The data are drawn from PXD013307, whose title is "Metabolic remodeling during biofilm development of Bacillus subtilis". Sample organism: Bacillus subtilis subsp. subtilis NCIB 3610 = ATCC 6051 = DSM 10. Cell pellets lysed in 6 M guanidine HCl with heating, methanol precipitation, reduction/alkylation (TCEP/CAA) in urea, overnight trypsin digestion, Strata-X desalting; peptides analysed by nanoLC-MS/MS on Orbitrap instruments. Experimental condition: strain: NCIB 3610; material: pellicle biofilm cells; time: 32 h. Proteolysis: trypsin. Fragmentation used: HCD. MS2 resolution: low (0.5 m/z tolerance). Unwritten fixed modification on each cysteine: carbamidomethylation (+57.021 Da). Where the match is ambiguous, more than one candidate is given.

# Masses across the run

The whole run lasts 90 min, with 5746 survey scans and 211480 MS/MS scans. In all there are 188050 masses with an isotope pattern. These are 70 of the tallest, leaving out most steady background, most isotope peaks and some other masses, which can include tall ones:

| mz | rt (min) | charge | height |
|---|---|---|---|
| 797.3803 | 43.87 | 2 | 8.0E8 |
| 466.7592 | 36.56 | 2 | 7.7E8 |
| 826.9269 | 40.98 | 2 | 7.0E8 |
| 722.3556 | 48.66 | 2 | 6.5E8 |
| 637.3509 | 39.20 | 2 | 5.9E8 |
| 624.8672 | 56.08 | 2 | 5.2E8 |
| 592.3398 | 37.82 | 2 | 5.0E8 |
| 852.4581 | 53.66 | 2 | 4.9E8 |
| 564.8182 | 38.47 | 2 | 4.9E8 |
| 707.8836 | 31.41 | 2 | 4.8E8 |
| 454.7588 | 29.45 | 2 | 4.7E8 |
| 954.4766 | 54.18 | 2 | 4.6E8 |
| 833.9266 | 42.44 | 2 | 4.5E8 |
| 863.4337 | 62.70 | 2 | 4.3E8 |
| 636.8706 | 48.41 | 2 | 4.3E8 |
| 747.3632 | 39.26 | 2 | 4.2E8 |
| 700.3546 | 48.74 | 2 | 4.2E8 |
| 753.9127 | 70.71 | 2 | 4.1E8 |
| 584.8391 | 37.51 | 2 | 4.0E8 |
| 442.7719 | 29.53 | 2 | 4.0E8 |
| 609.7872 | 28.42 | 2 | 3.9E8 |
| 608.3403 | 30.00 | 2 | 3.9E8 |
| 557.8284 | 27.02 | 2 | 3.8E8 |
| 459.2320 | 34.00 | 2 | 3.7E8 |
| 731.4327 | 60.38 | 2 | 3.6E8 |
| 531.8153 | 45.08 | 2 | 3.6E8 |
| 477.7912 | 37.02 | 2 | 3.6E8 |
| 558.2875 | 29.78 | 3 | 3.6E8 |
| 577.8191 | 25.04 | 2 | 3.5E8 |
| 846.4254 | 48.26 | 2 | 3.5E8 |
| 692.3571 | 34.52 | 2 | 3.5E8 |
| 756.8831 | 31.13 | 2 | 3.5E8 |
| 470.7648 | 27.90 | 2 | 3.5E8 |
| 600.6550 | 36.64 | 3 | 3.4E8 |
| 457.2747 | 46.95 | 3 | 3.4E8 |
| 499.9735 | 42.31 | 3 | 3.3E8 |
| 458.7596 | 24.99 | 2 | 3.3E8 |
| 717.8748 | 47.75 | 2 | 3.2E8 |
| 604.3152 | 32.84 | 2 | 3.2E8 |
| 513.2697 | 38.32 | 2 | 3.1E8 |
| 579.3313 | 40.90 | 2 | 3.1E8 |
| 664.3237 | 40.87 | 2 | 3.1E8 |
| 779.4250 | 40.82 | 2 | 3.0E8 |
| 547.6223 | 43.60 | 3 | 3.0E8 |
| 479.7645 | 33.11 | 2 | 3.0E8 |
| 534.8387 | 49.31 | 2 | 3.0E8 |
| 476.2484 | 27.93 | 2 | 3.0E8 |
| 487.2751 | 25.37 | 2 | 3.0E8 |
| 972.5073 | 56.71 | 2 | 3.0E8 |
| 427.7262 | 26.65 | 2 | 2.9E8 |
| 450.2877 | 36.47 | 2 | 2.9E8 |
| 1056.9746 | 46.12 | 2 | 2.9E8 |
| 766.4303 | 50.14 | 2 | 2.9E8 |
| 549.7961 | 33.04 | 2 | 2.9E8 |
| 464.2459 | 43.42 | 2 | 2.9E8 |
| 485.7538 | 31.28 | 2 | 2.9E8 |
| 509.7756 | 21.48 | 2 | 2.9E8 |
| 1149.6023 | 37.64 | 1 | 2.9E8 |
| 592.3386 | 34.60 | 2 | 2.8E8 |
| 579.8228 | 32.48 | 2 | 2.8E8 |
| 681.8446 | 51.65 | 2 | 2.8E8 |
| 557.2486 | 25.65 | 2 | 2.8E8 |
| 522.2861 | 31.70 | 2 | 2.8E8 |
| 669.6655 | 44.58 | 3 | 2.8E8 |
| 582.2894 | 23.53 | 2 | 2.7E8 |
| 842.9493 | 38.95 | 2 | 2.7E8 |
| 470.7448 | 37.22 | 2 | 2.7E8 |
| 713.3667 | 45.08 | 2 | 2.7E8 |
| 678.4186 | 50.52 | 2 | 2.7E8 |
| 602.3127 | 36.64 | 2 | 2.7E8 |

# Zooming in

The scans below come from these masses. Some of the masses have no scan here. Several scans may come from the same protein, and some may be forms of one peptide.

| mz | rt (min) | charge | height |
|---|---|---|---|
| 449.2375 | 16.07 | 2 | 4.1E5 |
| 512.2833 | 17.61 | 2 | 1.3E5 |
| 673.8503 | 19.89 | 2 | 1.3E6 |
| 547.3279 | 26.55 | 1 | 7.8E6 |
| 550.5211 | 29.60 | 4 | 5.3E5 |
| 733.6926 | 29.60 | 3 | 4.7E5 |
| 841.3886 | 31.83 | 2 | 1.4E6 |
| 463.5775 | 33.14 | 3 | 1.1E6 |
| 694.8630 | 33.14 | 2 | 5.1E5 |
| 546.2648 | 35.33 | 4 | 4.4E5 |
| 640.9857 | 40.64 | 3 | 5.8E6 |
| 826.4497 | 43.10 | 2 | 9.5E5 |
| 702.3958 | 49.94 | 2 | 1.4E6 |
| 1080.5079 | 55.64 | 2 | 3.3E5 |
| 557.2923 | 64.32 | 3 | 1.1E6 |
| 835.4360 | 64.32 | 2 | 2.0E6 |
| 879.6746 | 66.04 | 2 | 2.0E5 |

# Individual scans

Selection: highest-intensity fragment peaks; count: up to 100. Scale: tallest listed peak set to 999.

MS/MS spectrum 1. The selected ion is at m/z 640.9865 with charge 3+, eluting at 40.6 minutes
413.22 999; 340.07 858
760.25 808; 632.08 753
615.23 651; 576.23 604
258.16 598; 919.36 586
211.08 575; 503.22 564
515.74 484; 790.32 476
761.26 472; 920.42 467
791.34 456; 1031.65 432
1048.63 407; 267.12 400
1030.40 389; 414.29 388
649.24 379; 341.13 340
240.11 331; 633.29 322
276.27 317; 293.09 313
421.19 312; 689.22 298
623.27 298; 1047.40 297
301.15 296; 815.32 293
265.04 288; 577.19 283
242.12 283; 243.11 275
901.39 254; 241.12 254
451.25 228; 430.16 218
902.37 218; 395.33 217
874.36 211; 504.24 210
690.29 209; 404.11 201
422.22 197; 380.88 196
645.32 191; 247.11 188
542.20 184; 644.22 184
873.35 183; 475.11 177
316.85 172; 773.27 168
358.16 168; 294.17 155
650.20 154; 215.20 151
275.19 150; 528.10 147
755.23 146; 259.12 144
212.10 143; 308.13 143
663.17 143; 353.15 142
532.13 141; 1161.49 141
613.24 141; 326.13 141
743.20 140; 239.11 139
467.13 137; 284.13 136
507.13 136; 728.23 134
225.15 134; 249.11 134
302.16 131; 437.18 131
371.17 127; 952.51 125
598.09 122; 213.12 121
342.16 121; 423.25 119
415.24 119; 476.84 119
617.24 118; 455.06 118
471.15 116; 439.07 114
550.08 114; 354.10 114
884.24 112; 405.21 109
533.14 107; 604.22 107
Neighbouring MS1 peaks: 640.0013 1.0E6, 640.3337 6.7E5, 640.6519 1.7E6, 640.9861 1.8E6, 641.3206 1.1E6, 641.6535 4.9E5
Match: unassigned

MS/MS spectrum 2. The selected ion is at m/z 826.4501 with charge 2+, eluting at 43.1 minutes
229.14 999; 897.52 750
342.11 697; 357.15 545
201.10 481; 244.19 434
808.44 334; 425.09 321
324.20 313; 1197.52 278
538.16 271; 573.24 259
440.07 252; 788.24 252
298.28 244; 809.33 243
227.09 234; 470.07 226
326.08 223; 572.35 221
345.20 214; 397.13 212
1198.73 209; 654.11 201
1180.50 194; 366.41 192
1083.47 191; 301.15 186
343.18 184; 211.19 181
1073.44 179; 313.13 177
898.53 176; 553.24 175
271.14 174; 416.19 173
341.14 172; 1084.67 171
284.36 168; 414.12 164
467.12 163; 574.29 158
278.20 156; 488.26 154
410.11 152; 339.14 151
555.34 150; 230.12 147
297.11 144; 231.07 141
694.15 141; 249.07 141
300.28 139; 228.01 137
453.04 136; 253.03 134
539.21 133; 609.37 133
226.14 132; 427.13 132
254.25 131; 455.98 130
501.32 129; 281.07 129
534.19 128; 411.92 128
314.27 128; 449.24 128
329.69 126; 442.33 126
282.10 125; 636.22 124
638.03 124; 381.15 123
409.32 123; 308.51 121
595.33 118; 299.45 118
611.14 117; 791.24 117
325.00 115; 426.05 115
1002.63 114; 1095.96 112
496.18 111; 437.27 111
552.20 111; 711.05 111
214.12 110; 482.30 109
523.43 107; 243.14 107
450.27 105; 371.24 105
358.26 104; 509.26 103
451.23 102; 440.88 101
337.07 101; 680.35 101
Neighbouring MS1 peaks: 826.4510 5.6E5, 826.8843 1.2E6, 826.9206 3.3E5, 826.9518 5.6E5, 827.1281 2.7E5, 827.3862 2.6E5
Match: EVLLNGEPVENLTPK (very high)
Protein: Uncharacterized transcriptional regulatory protein YclJ (yclJ, P94413)
Labelled peaks:
201.10 → a2
211.19 → b2-H2O
226.14 → y2-H2O
229.14 → b2
244.19 → y2
324.20 → b3-H2O
342.11 → b3
345.20 → y3
437.27 → b4-H2O
555.34 → y5-NH3
572.35 → y5
609.37 → b6-NH3
897.52 → y8
898.53 → y8 isotope

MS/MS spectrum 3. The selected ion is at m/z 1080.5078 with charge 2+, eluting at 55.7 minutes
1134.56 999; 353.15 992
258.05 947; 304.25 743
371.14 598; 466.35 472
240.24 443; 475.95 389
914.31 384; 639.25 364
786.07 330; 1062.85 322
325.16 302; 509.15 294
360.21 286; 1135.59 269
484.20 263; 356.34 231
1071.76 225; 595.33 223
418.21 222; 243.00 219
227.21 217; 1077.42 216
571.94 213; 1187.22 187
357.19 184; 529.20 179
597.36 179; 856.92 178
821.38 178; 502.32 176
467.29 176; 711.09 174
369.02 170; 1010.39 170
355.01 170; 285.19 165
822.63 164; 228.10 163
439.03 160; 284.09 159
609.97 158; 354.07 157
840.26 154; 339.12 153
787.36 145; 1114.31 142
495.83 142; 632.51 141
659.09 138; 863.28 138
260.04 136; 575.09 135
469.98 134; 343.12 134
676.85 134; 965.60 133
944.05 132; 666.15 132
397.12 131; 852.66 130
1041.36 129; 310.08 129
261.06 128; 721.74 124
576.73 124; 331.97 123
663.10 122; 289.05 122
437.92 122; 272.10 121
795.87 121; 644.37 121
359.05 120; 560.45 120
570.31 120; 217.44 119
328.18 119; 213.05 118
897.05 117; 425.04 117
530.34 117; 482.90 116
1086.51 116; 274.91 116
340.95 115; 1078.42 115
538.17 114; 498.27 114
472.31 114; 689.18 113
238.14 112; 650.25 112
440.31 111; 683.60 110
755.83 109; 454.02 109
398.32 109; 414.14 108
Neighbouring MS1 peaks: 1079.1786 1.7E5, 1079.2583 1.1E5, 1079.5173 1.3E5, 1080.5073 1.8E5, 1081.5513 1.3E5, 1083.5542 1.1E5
Match: EQLLEQVWGYQFYGDER (very high)
Protein: Uncharacterized transcriptional regulatory protein YclJ (yclJ, P94413)
Labelled peaks:
258.05 → b2
304.25 → y2
343.12 → a3
353.15 → b3-H2O
371.14 → b3
484.20 → b4
595.33 → b5-H2O
639.25 → y5
914.31 → y7
1077.42 → y8
1078.42 → y8 isotope
1134.56 → y9
1135.59 → y9 isotope

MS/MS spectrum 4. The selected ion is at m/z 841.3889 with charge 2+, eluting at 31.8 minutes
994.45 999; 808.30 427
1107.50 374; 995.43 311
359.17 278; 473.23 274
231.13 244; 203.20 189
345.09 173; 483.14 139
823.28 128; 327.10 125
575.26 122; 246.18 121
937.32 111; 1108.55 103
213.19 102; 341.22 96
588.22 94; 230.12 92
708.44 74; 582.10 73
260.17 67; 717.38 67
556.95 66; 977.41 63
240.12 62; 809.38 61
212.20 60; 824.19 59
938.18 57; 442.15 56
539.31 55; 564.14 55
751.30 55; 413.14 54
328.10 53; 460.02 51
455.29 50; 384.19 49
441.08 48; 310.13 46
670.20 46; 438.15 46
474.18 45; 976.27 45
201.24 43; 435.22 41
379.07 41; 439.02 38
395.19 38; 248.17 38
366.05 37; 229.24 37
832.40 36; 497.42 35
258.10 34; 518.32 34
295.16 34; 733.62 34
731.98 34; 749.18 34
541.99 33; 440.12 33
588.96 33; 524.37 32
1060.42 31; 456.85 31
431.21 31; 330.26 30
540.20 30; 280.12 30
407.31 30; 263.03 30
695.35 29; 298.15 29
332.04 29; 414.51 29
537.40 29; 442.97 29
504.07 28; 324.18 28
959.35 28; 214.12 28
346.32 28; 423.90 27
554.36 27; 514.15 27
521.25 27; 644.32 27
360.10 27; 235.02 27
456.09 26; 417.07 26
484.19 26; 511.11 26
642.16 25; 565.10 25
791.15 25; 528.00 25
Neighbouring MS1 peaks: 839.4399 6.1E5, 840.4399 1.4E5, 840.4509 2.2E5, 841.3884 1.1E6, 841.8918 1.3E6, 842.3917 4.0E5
Match: TEQTDIGEGYDNLAR (high)
Protein: Replication initiation control protein YabA (yabA, P37542)
Labelled peaks:
203.20 → a2
213.19 → b2-H2O
231.13 → b2
246.18 → y2
341.22 → y3-H2O or b3-H2O
359.17 → y3 or b3
442.15 → b4-H2O
473.23 → y4
474.18 → y4 isotope
575.26 → b5
588.22 → y5
670.20 → b6-H2O
751.30 → y6
808.30 → y7
809.38 → y7 isotope
937.32 → y8
938.18 → y8 isotope
977.41 → y9-NH3
994.45 → y9
995.43 → y9 isotope
1107.50 → y10
1108.55 → y10 isotope

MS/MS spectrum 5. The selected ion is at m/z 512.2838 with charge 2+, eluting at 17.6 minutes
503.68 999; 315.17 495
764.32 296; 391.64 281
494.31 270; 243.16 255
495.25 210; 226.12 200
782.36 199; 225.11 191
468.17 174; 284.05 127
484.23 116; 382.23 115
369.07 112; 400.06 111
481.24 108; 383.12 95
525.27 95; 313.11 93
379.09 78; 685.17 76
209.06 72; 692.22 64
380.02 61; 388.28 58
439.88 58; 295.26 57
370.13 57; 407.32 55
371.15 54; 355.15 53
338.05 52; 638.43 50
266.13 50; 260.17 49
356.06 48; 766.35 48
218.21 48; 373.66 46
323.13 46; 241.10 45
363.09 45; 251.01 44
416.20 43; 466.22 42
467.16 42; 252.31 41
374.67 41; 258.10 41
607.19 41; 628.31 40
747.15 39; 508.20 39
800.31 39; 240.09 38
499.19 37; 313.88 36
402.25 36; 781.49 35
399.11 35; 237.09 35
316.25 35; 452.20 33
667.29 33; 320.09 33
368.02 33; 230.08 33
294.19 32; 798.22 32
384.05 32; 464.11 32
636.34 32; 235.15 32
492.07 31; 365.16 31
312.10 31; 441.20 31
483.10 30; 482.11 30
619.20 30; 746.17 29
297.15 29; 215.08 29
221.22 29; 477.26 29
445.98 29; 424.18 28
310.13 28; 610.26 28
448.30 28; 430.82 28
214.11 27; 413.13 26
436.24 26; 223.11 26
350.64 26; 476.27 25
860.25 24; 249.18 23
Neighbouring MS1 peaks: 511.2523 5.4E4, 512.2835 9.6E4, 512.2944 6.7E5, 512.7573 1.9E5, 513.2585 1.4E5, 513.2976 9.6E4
Match: QEQIHQLK (very high)
Protein: Protein YxiB (yxiB, P42294)
Labelled peaks:
230.08 → a2
240.09 → b2-H2O
241.10 → b2-NH3
243.16 → y2-NH3
258.10 → b2
260.17 → y2
369.07 → b3-NH3
388.28 → y3
481.24 → b4-H2O
482.11 → b4-H2O isotope
499.19 → b4
503.68 → p-H2O++
525.27 → y4
636.34 → b5
638.43 → y5
764.32 → b6

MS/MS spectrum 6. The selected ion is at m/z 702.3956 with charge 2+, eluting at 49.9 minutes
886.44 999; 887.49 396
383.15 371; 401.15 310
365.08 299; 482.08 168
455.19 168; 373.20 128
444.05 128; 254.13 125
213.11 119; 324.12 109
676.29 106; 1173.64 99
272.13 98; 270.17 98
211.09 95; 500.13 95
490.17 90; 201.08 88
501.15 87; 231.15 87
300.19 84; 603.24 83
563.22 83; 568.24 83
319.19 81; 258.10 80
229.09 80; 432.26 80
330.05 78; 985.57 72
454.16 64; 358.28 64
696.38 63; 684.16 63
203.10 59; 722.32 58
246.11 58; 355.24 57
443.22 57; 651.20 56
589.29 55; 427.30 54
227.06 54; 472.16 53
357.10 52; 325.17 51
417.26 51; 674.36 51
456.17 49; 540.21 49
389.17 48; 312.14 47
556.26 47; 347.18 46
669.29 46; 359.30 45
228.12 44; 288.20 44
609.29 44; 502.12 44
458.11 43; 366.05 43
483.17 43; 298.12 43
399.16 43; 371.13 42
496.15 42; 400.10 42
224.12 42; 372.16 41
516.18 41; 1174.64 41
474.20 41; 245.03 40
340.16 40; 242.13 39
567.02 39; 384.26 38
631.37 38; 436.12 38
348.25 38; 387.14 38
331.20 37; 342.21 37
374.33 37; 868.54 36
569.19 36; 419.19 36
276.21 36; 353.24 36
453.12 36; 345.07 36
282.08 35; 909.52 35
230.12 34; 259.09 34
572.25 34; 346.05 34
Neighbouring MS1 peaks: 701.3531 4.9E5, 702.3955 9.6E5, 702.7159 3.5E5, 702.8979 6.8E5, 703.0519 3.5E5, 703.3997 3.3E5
Match: ETSTVPIIMLTAK (very high)
Protein: Uncharacterized transcriptional regulatory protein YclJ (yclJ, P94413)
Labelled peaks:
201.08 → y2-NH3
203.10 → a2
213.11 → b2-H2O
231.15 → b2
319.19 → y3
401.15 → b4-H2O
419.19 → b4
432.26 → y4
490.17 → a5
500.13 → b5-H2O
563.22 → y5
676.29 → y6
868.54 → y8-H2O
886.44 → y8
887.49 → y8 isotope
985.57 → y9
1173.64 → y11
1174.64 → y11 isotope

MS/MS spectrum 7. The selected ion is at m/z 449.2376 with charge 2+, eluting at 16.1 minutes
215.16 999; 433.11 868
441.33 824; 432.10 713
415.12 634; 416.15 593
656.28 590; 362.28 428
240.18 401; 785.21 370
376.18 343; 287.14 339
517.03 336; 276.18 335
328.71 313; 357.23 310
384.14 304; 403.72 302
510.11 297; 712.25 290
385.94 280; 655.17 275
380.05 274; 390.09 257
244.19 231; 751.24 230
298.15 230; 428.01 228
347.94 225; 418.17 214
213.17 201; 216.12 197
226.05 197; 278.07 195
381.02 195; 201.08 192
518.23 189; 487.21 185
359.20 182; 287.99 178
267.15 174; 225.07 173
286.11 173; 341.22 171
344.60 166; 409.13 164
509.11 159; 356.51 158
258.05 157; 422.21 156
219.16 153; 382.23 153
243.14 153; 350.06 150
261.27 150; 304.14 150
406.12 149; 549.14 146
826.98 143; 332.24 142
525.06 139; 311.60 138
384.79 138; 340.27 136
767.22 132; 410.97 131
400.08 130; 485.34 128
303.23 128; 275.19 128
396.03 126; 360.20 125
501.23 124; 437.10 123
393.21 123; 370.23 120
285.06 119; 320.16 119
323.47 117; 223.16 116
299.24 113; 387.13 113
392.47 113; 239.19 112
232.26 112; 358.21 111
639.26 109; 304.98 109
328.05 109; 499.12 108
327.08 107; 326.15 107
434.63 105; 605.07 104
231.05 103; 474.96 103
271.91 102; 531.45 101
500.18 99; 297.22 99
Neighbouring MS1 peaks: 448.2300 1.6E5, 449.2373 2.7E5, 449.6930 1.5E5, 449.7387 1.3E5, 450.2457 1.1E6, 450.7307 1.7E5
Match: IEHEIEK (very high)
Protein: Protein YxiB (yxiB, P42294)
Labelled peaks:
215.16 → a2
225.07 → b2-H2O
243.14 → b2
276.18 → y2
376.18 → b6++
380.05 → b3
509.11 → b4
655.17 → y5
751.24 → b6

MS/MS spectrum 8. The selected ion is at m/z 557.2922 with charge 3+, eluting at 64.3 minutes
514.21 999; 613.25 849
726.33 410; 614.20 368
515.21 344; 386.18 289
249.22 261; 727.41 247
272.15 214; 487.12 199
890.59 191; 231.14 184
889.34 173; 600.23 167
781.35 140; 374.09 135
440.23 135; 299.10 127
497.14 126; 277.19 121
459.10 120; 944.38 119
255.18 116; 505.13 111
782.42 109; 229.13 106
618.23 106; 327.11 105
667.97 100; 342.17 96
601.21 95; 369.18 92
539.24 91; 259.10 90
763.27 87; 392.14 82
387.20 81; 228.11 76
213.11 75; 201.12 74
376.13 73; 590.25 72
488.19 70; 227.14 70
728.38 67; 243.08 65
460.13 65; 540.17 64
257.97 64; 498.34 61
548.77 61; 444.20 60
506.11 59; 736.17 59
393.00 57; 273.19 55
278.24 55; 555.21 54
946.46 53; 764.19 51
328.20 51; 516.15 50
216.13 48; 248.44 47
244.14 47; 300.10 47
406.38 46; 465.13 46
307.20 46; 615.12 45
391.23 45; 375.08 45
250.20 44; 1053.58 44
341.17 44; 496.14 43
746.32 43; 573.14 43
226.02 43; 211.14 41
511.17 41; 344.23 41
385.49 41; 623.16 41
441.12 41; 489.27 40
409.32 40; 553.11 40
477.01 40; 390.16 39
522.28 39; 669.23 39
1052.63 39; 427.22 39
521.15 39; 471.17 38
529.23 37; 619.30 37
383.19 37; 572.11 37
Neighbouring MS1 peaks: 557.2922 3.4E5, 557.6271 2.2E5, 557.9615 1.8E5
Match: EFDLLYYLVQNPR (very high)
Protein: Uncharacterized transcriptional regulatory protein YclJ (yclJ, P94413)
Labelled peaks:
259.10 → b2-H2O
272.15 → y2
277.19 → b2
369.18 → y3-NH3
374.09 → b3-H2O
375.08 → b3-H2O isotope
386.18 → y3
387.20 → y3 isotope
392.14 → b3
487.12 → b4-H2O
488.19 → b4-H2O isotope
505.13 → b4
514.21 → y4
515.21 → y4 isotope
600.23 → b5-H2O
613.25 → y5
614.20 → y5 isotope
618.23 → b5
619.30 → b5 isotope
726.33 → y6
727.41 → y6 isotope
763.27 → b6-H2O
764.19 → b6-H2O isotope
781.35 → b6
889.34 → y7
944.38 → b7

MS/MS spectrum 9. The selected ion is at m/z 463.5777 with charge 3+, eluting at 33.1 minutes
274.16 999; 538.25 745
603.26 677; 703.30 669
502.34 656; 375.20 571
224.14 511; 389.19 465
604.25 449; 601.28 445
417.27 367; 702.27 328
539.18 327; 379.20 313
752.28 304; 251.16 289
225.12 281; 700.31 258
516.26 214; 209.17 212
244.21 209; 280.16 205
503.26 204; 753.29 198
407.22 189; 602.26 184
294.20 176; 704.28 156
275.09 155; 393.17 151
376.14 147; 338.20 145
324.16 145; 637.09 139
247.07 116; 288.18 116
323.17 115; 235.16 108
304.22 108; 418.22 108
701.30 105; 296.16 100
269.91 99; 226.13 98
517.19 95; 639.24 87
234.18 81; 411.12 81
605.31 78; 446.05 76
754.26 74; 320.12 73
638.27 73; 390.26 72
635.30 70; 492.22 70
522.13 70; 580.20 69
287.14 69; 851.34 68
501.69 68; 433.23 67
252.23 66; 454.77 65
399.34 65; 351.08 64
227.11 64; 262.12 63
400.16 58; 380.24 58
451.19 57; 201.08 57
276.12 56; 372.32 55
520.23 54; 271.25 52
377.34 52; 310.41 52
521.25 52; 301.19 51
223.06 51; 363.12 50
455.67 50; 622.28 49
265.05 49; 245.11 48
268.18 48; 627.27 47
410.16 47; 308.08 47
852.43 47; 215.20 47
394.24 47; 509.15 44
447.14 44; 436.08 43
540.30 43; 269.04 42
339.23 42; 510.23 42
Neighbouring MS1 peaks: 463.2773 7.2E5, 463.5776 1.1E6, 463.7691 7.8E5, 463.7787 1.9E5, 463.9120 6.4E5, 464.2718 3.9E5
Match: IHSLEGDVYSIR (very high)
Protein: Protein YxiB (yxiB, P42294)
Labelled peaks:
251.16 → b2
288.18 → y2
320.12 → b3-H2O
338.20 → b3
375.20 → y3
376.14 → y3 isotope
417.27 → b8-H2O++
433.23 → b4-H2O
451.19 → b4
520.23 → y4-H2O
538.25 → y4
539.18 → y4 isotope
580.20 → b5
752.28 → b7 or y6
851.34 → b8
852.43 → b8 isotope

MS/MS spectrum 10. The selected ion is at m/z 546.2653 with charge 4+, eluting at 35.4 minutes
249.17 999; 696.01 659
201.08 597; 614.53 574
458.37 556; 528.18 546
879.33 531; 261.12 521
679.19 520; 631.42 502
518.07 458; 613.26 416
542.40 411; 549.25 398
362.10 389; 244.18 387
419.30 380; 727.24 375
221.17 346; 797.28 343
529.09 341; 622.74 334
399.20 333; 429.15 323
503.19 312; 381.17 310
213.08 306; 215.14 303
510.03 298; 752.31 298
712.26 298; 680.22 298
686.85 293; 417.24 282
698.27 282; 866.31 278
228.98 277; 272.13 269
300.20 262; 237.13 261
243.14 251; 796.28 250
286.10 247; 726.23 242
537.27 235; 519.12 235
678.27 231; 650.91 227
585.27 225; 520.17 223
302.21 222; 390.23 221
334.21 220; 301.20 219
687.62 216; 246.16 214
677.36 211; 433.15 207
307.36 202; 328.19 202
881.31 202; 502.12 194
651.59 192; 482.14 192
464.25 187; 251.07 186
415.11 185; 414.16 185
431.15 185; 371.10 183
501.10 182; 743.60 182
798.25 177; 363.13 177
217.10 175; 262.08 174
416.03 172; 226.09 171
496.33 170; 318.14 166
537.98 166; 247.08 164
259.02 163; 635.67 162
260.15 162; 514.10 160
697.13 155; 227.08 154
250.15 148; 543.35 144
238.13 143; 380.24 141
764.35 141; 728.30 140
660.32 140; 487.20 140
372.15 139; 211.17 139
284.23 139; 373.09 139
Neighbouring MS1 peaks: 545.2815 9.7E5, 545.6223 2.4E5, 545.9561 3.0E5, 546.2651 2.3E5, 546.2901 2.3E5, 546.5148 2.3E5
Match: [-17.0265]-QHIGEMIEENHHLQLENK (very high)
Protein: Replication initiation control protein YabA (yabA, P37542)
Labelled peaks:
221.17 → a2
249.17 → b2
261.12 → y2
362.10 → b3
390.23 → y3
419.30 → b4
503.19 → y4
518.07 → b13+++
631.42 → y5 or y10++
679.19 → b6
680.22 → b6 isotope
696.01 → y11++
752.31 → y12++
881.31 → y7

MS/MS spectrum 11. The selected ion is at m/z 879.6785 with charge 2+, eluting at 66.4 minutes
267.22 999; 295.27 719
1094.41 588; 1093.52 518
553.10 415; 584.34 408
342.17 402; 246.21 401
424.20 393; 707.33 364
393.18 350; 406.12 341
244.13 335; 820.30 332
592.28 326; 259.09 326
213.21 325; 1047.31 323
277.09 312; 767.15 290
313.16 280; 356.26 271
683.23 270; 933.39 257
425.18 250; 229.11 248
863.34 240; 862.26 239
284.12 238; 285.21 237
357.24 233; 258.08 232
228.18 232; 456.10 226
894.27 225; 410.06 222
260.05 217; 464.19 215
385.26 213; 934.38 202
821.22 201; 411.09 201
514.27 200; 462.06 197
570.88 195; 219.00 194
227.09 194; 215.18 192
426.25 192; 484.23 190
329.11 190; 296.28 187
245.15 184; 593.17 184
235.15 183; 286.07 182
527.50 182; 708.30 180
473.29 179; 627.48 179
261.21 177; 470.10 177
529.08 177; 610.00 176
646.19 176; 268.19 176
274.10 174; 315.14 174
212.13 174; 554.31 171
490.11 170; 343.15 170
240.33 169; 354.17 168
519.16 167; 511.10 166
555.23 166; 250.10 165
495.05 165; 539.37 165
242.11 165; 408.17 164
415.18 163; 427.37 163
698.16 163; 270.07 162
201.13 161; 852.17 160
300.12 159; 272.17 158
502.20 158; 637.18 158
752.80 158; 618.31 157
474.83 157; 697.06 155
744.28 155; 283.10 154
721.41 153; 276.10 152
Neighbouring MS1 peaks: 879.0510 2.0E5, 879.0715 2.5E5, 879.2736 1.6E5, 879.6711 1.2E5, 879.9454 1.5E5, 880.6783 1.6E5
Match: no reliable match

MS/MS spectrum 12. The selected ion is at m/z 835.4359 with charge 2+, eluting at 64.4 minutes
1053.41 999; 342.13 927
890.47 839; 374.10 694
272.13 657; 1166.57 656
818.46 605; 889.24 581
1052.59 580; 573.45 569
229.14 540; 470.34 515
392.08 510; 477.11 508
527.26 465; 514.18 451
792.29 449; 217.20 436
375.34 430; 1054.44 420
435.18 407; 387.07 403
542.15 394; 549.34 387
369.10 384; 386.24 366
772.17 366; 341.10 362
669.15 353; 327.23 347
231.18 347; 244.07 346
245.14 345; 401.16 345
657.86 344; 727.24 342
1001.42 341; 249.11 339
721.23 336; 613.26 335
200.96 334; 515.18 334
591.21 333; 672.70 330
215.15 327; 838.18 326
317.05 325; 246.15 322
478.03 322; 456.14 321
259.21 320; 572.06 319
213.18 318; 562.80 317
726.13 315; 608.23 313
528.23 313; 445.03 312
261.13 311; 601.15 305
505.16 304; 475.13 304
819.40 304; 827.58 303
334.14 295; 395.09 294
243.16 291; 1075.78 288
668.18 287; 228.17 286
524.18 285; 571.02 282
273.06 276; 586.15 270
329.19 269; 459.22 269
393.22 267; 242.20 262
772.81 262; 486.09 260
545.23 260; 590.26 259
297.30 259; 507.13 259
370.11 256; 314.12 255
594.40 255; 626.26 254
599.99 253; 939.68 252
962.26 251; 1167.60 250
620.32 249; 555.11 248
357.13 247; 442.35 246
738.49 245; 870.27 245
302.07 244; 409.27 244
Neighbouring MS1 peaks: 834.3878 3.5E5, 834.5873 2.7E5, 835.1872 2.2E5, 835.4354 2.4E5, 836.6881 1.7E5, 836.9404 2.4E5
Same neutral mass as scan 8, at another charge and at about the same time. Recurring here: that scan's b3, b4, y2, y3, y4 and y5.
Match: EFDLLYYLVQNPR (high)
Protein: Uncharacterized transcriptional regulatory protein YclJ (yclJ, P94413)
Labelled peaks:
249.11 → a2
272.13 → y2
374.10 → b3-H2O
386.24 → y3
392.08 → b3
505.16 → b4
514.18 → y4
590.26 → a5
613.26 → y5
1052.59 → y8

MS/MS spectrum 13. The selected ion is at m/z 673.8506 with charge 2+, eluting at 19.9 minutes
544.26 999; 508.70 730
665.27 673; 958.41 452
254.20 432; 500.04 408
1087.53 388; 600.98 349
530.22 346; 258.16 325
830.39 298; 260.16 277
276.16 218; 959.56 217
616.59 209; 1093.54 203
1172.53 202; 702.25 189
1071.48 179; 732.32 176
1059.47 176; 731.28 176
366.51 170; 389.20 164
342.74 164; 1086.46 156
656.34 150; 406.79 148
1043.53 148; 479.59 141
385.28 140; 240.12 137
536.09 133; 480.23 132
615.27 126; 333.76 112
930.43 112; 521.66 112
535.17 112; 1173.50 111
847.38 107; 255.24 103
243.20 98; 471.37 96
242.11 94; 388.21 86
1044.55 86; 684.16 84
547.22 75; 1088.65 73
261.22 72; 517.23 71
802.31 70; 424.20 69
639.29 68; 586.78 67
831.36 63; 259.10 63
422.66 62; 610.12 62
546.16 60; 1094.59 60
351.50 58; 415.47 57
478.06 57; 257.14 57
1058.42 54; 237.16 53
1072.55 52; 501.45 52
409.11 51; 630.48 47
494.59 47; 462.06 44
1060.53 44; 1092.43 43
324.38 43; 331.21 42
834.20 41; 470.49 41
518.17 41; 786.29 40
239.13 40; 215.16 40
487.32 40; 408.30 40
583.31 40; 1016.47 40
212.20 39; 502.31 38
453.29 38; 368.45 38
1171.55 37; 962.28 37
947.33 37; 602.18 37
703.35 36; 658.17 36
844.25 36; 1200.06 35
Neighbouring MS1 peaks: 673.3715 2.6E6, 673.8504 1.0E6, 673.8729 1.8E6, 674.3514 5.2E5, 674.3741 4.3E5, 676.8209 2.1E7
Match: RLDDTTQQIEK (very high)
Protein: Replication initiation control protein YabA (yabA, P37542)
Labelled peaks:
242.11 → a2
276.16 → y2
385.28 → b3
389.20 → y3
424.20 → y7++
500.04 → b4
517.23 → y4
530.22 → y9-H2O++
583.31 → b5-H2O
600.98 → b10++
665.27 → p-H2O++
702.25 → b6
703.35 → b6 isotope
802.31 → a7
830.39 → b7
831.36 → b7 isotope
847.38 → y7
930.43 → a8
958.41 → b8
959.56 → b8 isotope
1043.53 → a9
1059.47 → y9-H2O
1071.48 → b9
1072.55 → b9 isotope
1172.53 → y10-H2O or a10

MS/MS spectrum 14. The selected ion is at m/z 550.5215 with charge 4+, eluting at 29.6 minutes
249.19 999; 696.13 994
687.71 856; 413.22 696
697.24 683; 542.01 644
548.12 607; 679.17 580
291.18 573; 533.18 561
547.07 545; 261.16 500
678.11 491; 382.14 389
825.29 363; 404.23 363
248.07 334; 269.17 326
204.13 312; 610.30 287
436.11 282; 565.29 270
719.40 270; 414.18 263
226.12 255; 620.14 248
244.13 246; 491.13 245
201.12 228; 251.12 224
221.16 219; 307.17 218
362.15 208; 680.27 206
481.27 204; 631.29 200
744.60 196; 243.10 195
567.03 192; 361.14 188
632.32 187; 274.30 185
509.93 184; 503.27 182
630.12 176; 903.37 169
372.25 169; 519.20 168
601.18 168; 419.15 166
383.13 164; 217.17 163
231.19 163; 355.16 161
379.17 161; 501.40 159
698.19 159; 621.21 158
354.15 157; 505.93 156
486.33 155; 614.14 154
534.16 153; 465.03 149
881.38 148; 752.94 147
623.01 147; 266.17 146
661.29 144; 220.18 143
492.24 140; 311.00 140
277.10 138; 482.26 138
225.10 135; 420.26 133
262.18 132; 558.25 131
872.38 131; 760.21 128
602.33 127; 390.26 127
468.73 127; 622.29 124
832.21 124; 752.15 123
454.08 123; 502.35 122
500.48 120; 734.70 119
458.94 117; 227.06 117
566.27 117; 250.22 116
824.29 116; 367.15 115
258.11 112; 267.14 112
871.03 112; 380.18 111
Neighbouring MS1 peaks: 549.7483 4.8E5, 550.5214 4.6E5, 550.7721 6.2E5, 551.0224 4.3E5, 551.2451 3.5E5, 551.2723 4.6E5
Relative to scan 10, the neutral mass is about 17.02 Da heavier. Recurring here: scan 10's y2, y3, y4 and y7. Moved by the same mass: scan 10's b2 to 266.17, b3 to 379.17, b4 to 436.11.
Match: QHIGEMIEENHHLQLENK (high)
Protein: Replication initiation control protein YabA (yabA, P37542)
Labelled peaks:
248.07 → b2-H2O
261.16 → y2
266.17 → b2
379.17 → b3
390.26 → y3
436.11 → b4
503.27 → y4
565.29 → b5
566.27 → b5 isotope
567.03 → y9++
631.29 → y5 or y10++
696.13 → y11++ or b6
881.38 → y7

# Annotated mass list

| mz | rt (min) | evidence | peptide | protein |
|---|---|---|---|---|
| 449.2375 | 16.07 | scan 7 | IEHEIEK | yxiB |
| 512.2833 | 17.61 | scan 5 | QEQIHQLK | yxiB |
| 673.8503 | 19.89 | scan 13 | RLDDTTQQIEK | yabA |
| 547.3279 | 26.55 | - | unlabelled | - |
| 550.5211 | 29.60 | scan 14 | QHIGEMIEENHHLQLENK | yabA |
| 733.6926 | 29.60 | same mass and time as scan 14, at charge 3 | QHIGEMIEENHHLQLENK | yabA |
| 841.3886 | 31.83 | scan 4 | TEQTDIGEGYDNLAR | yabA |
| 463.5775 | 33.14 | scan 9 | IHSLEGDVYSIR | yxiB |
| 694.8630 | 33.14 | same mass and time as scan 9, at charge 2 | IHSLEGDVYSIR | yxiB |
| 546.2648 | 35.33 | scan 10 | [-17.0265]-QHIGEMIEENHHLQLENK | yabA |
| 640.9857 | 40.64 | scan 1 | unlabelled | - |
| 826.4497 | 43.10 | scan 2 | EVLLNGEPVENLTPK | yclJ |
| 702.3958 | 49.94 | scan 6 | ETSTVPIIMLTAK | yclJ |
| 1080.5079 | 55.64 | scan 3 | EQLLEQVWGYQFYGDER | yclJ |
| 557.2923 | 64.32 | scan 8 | EFDLLYYLVQNPR | yclJ |
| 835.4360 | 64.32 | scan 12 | EFDLLYYLVQNPR | yclJ |
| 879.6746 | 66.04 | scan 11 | unlabelled | - |

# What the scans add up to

- Scans 2, 3, 6, 8 and 12: 4 peptides of Uncharacterized transcriptional regulatory protein YclJ (yclJ, P94413). These scans cover residues 68-80, 144-171 and 177-193 of its 227 residues.
- Scans 4, 10, 13 and 14: 3 peptides of Replication initiation control protein YabA (yabA, P37542). These scans cover residues 29-46, 51-61 and 74-88 of its 119 residues.
- Scans 5, 7 and 9: 3 peptides of Protein YxiB (yxiB, P42294). These scans cover residues 18-25, 93-104 and 110-116 of its 121 residues.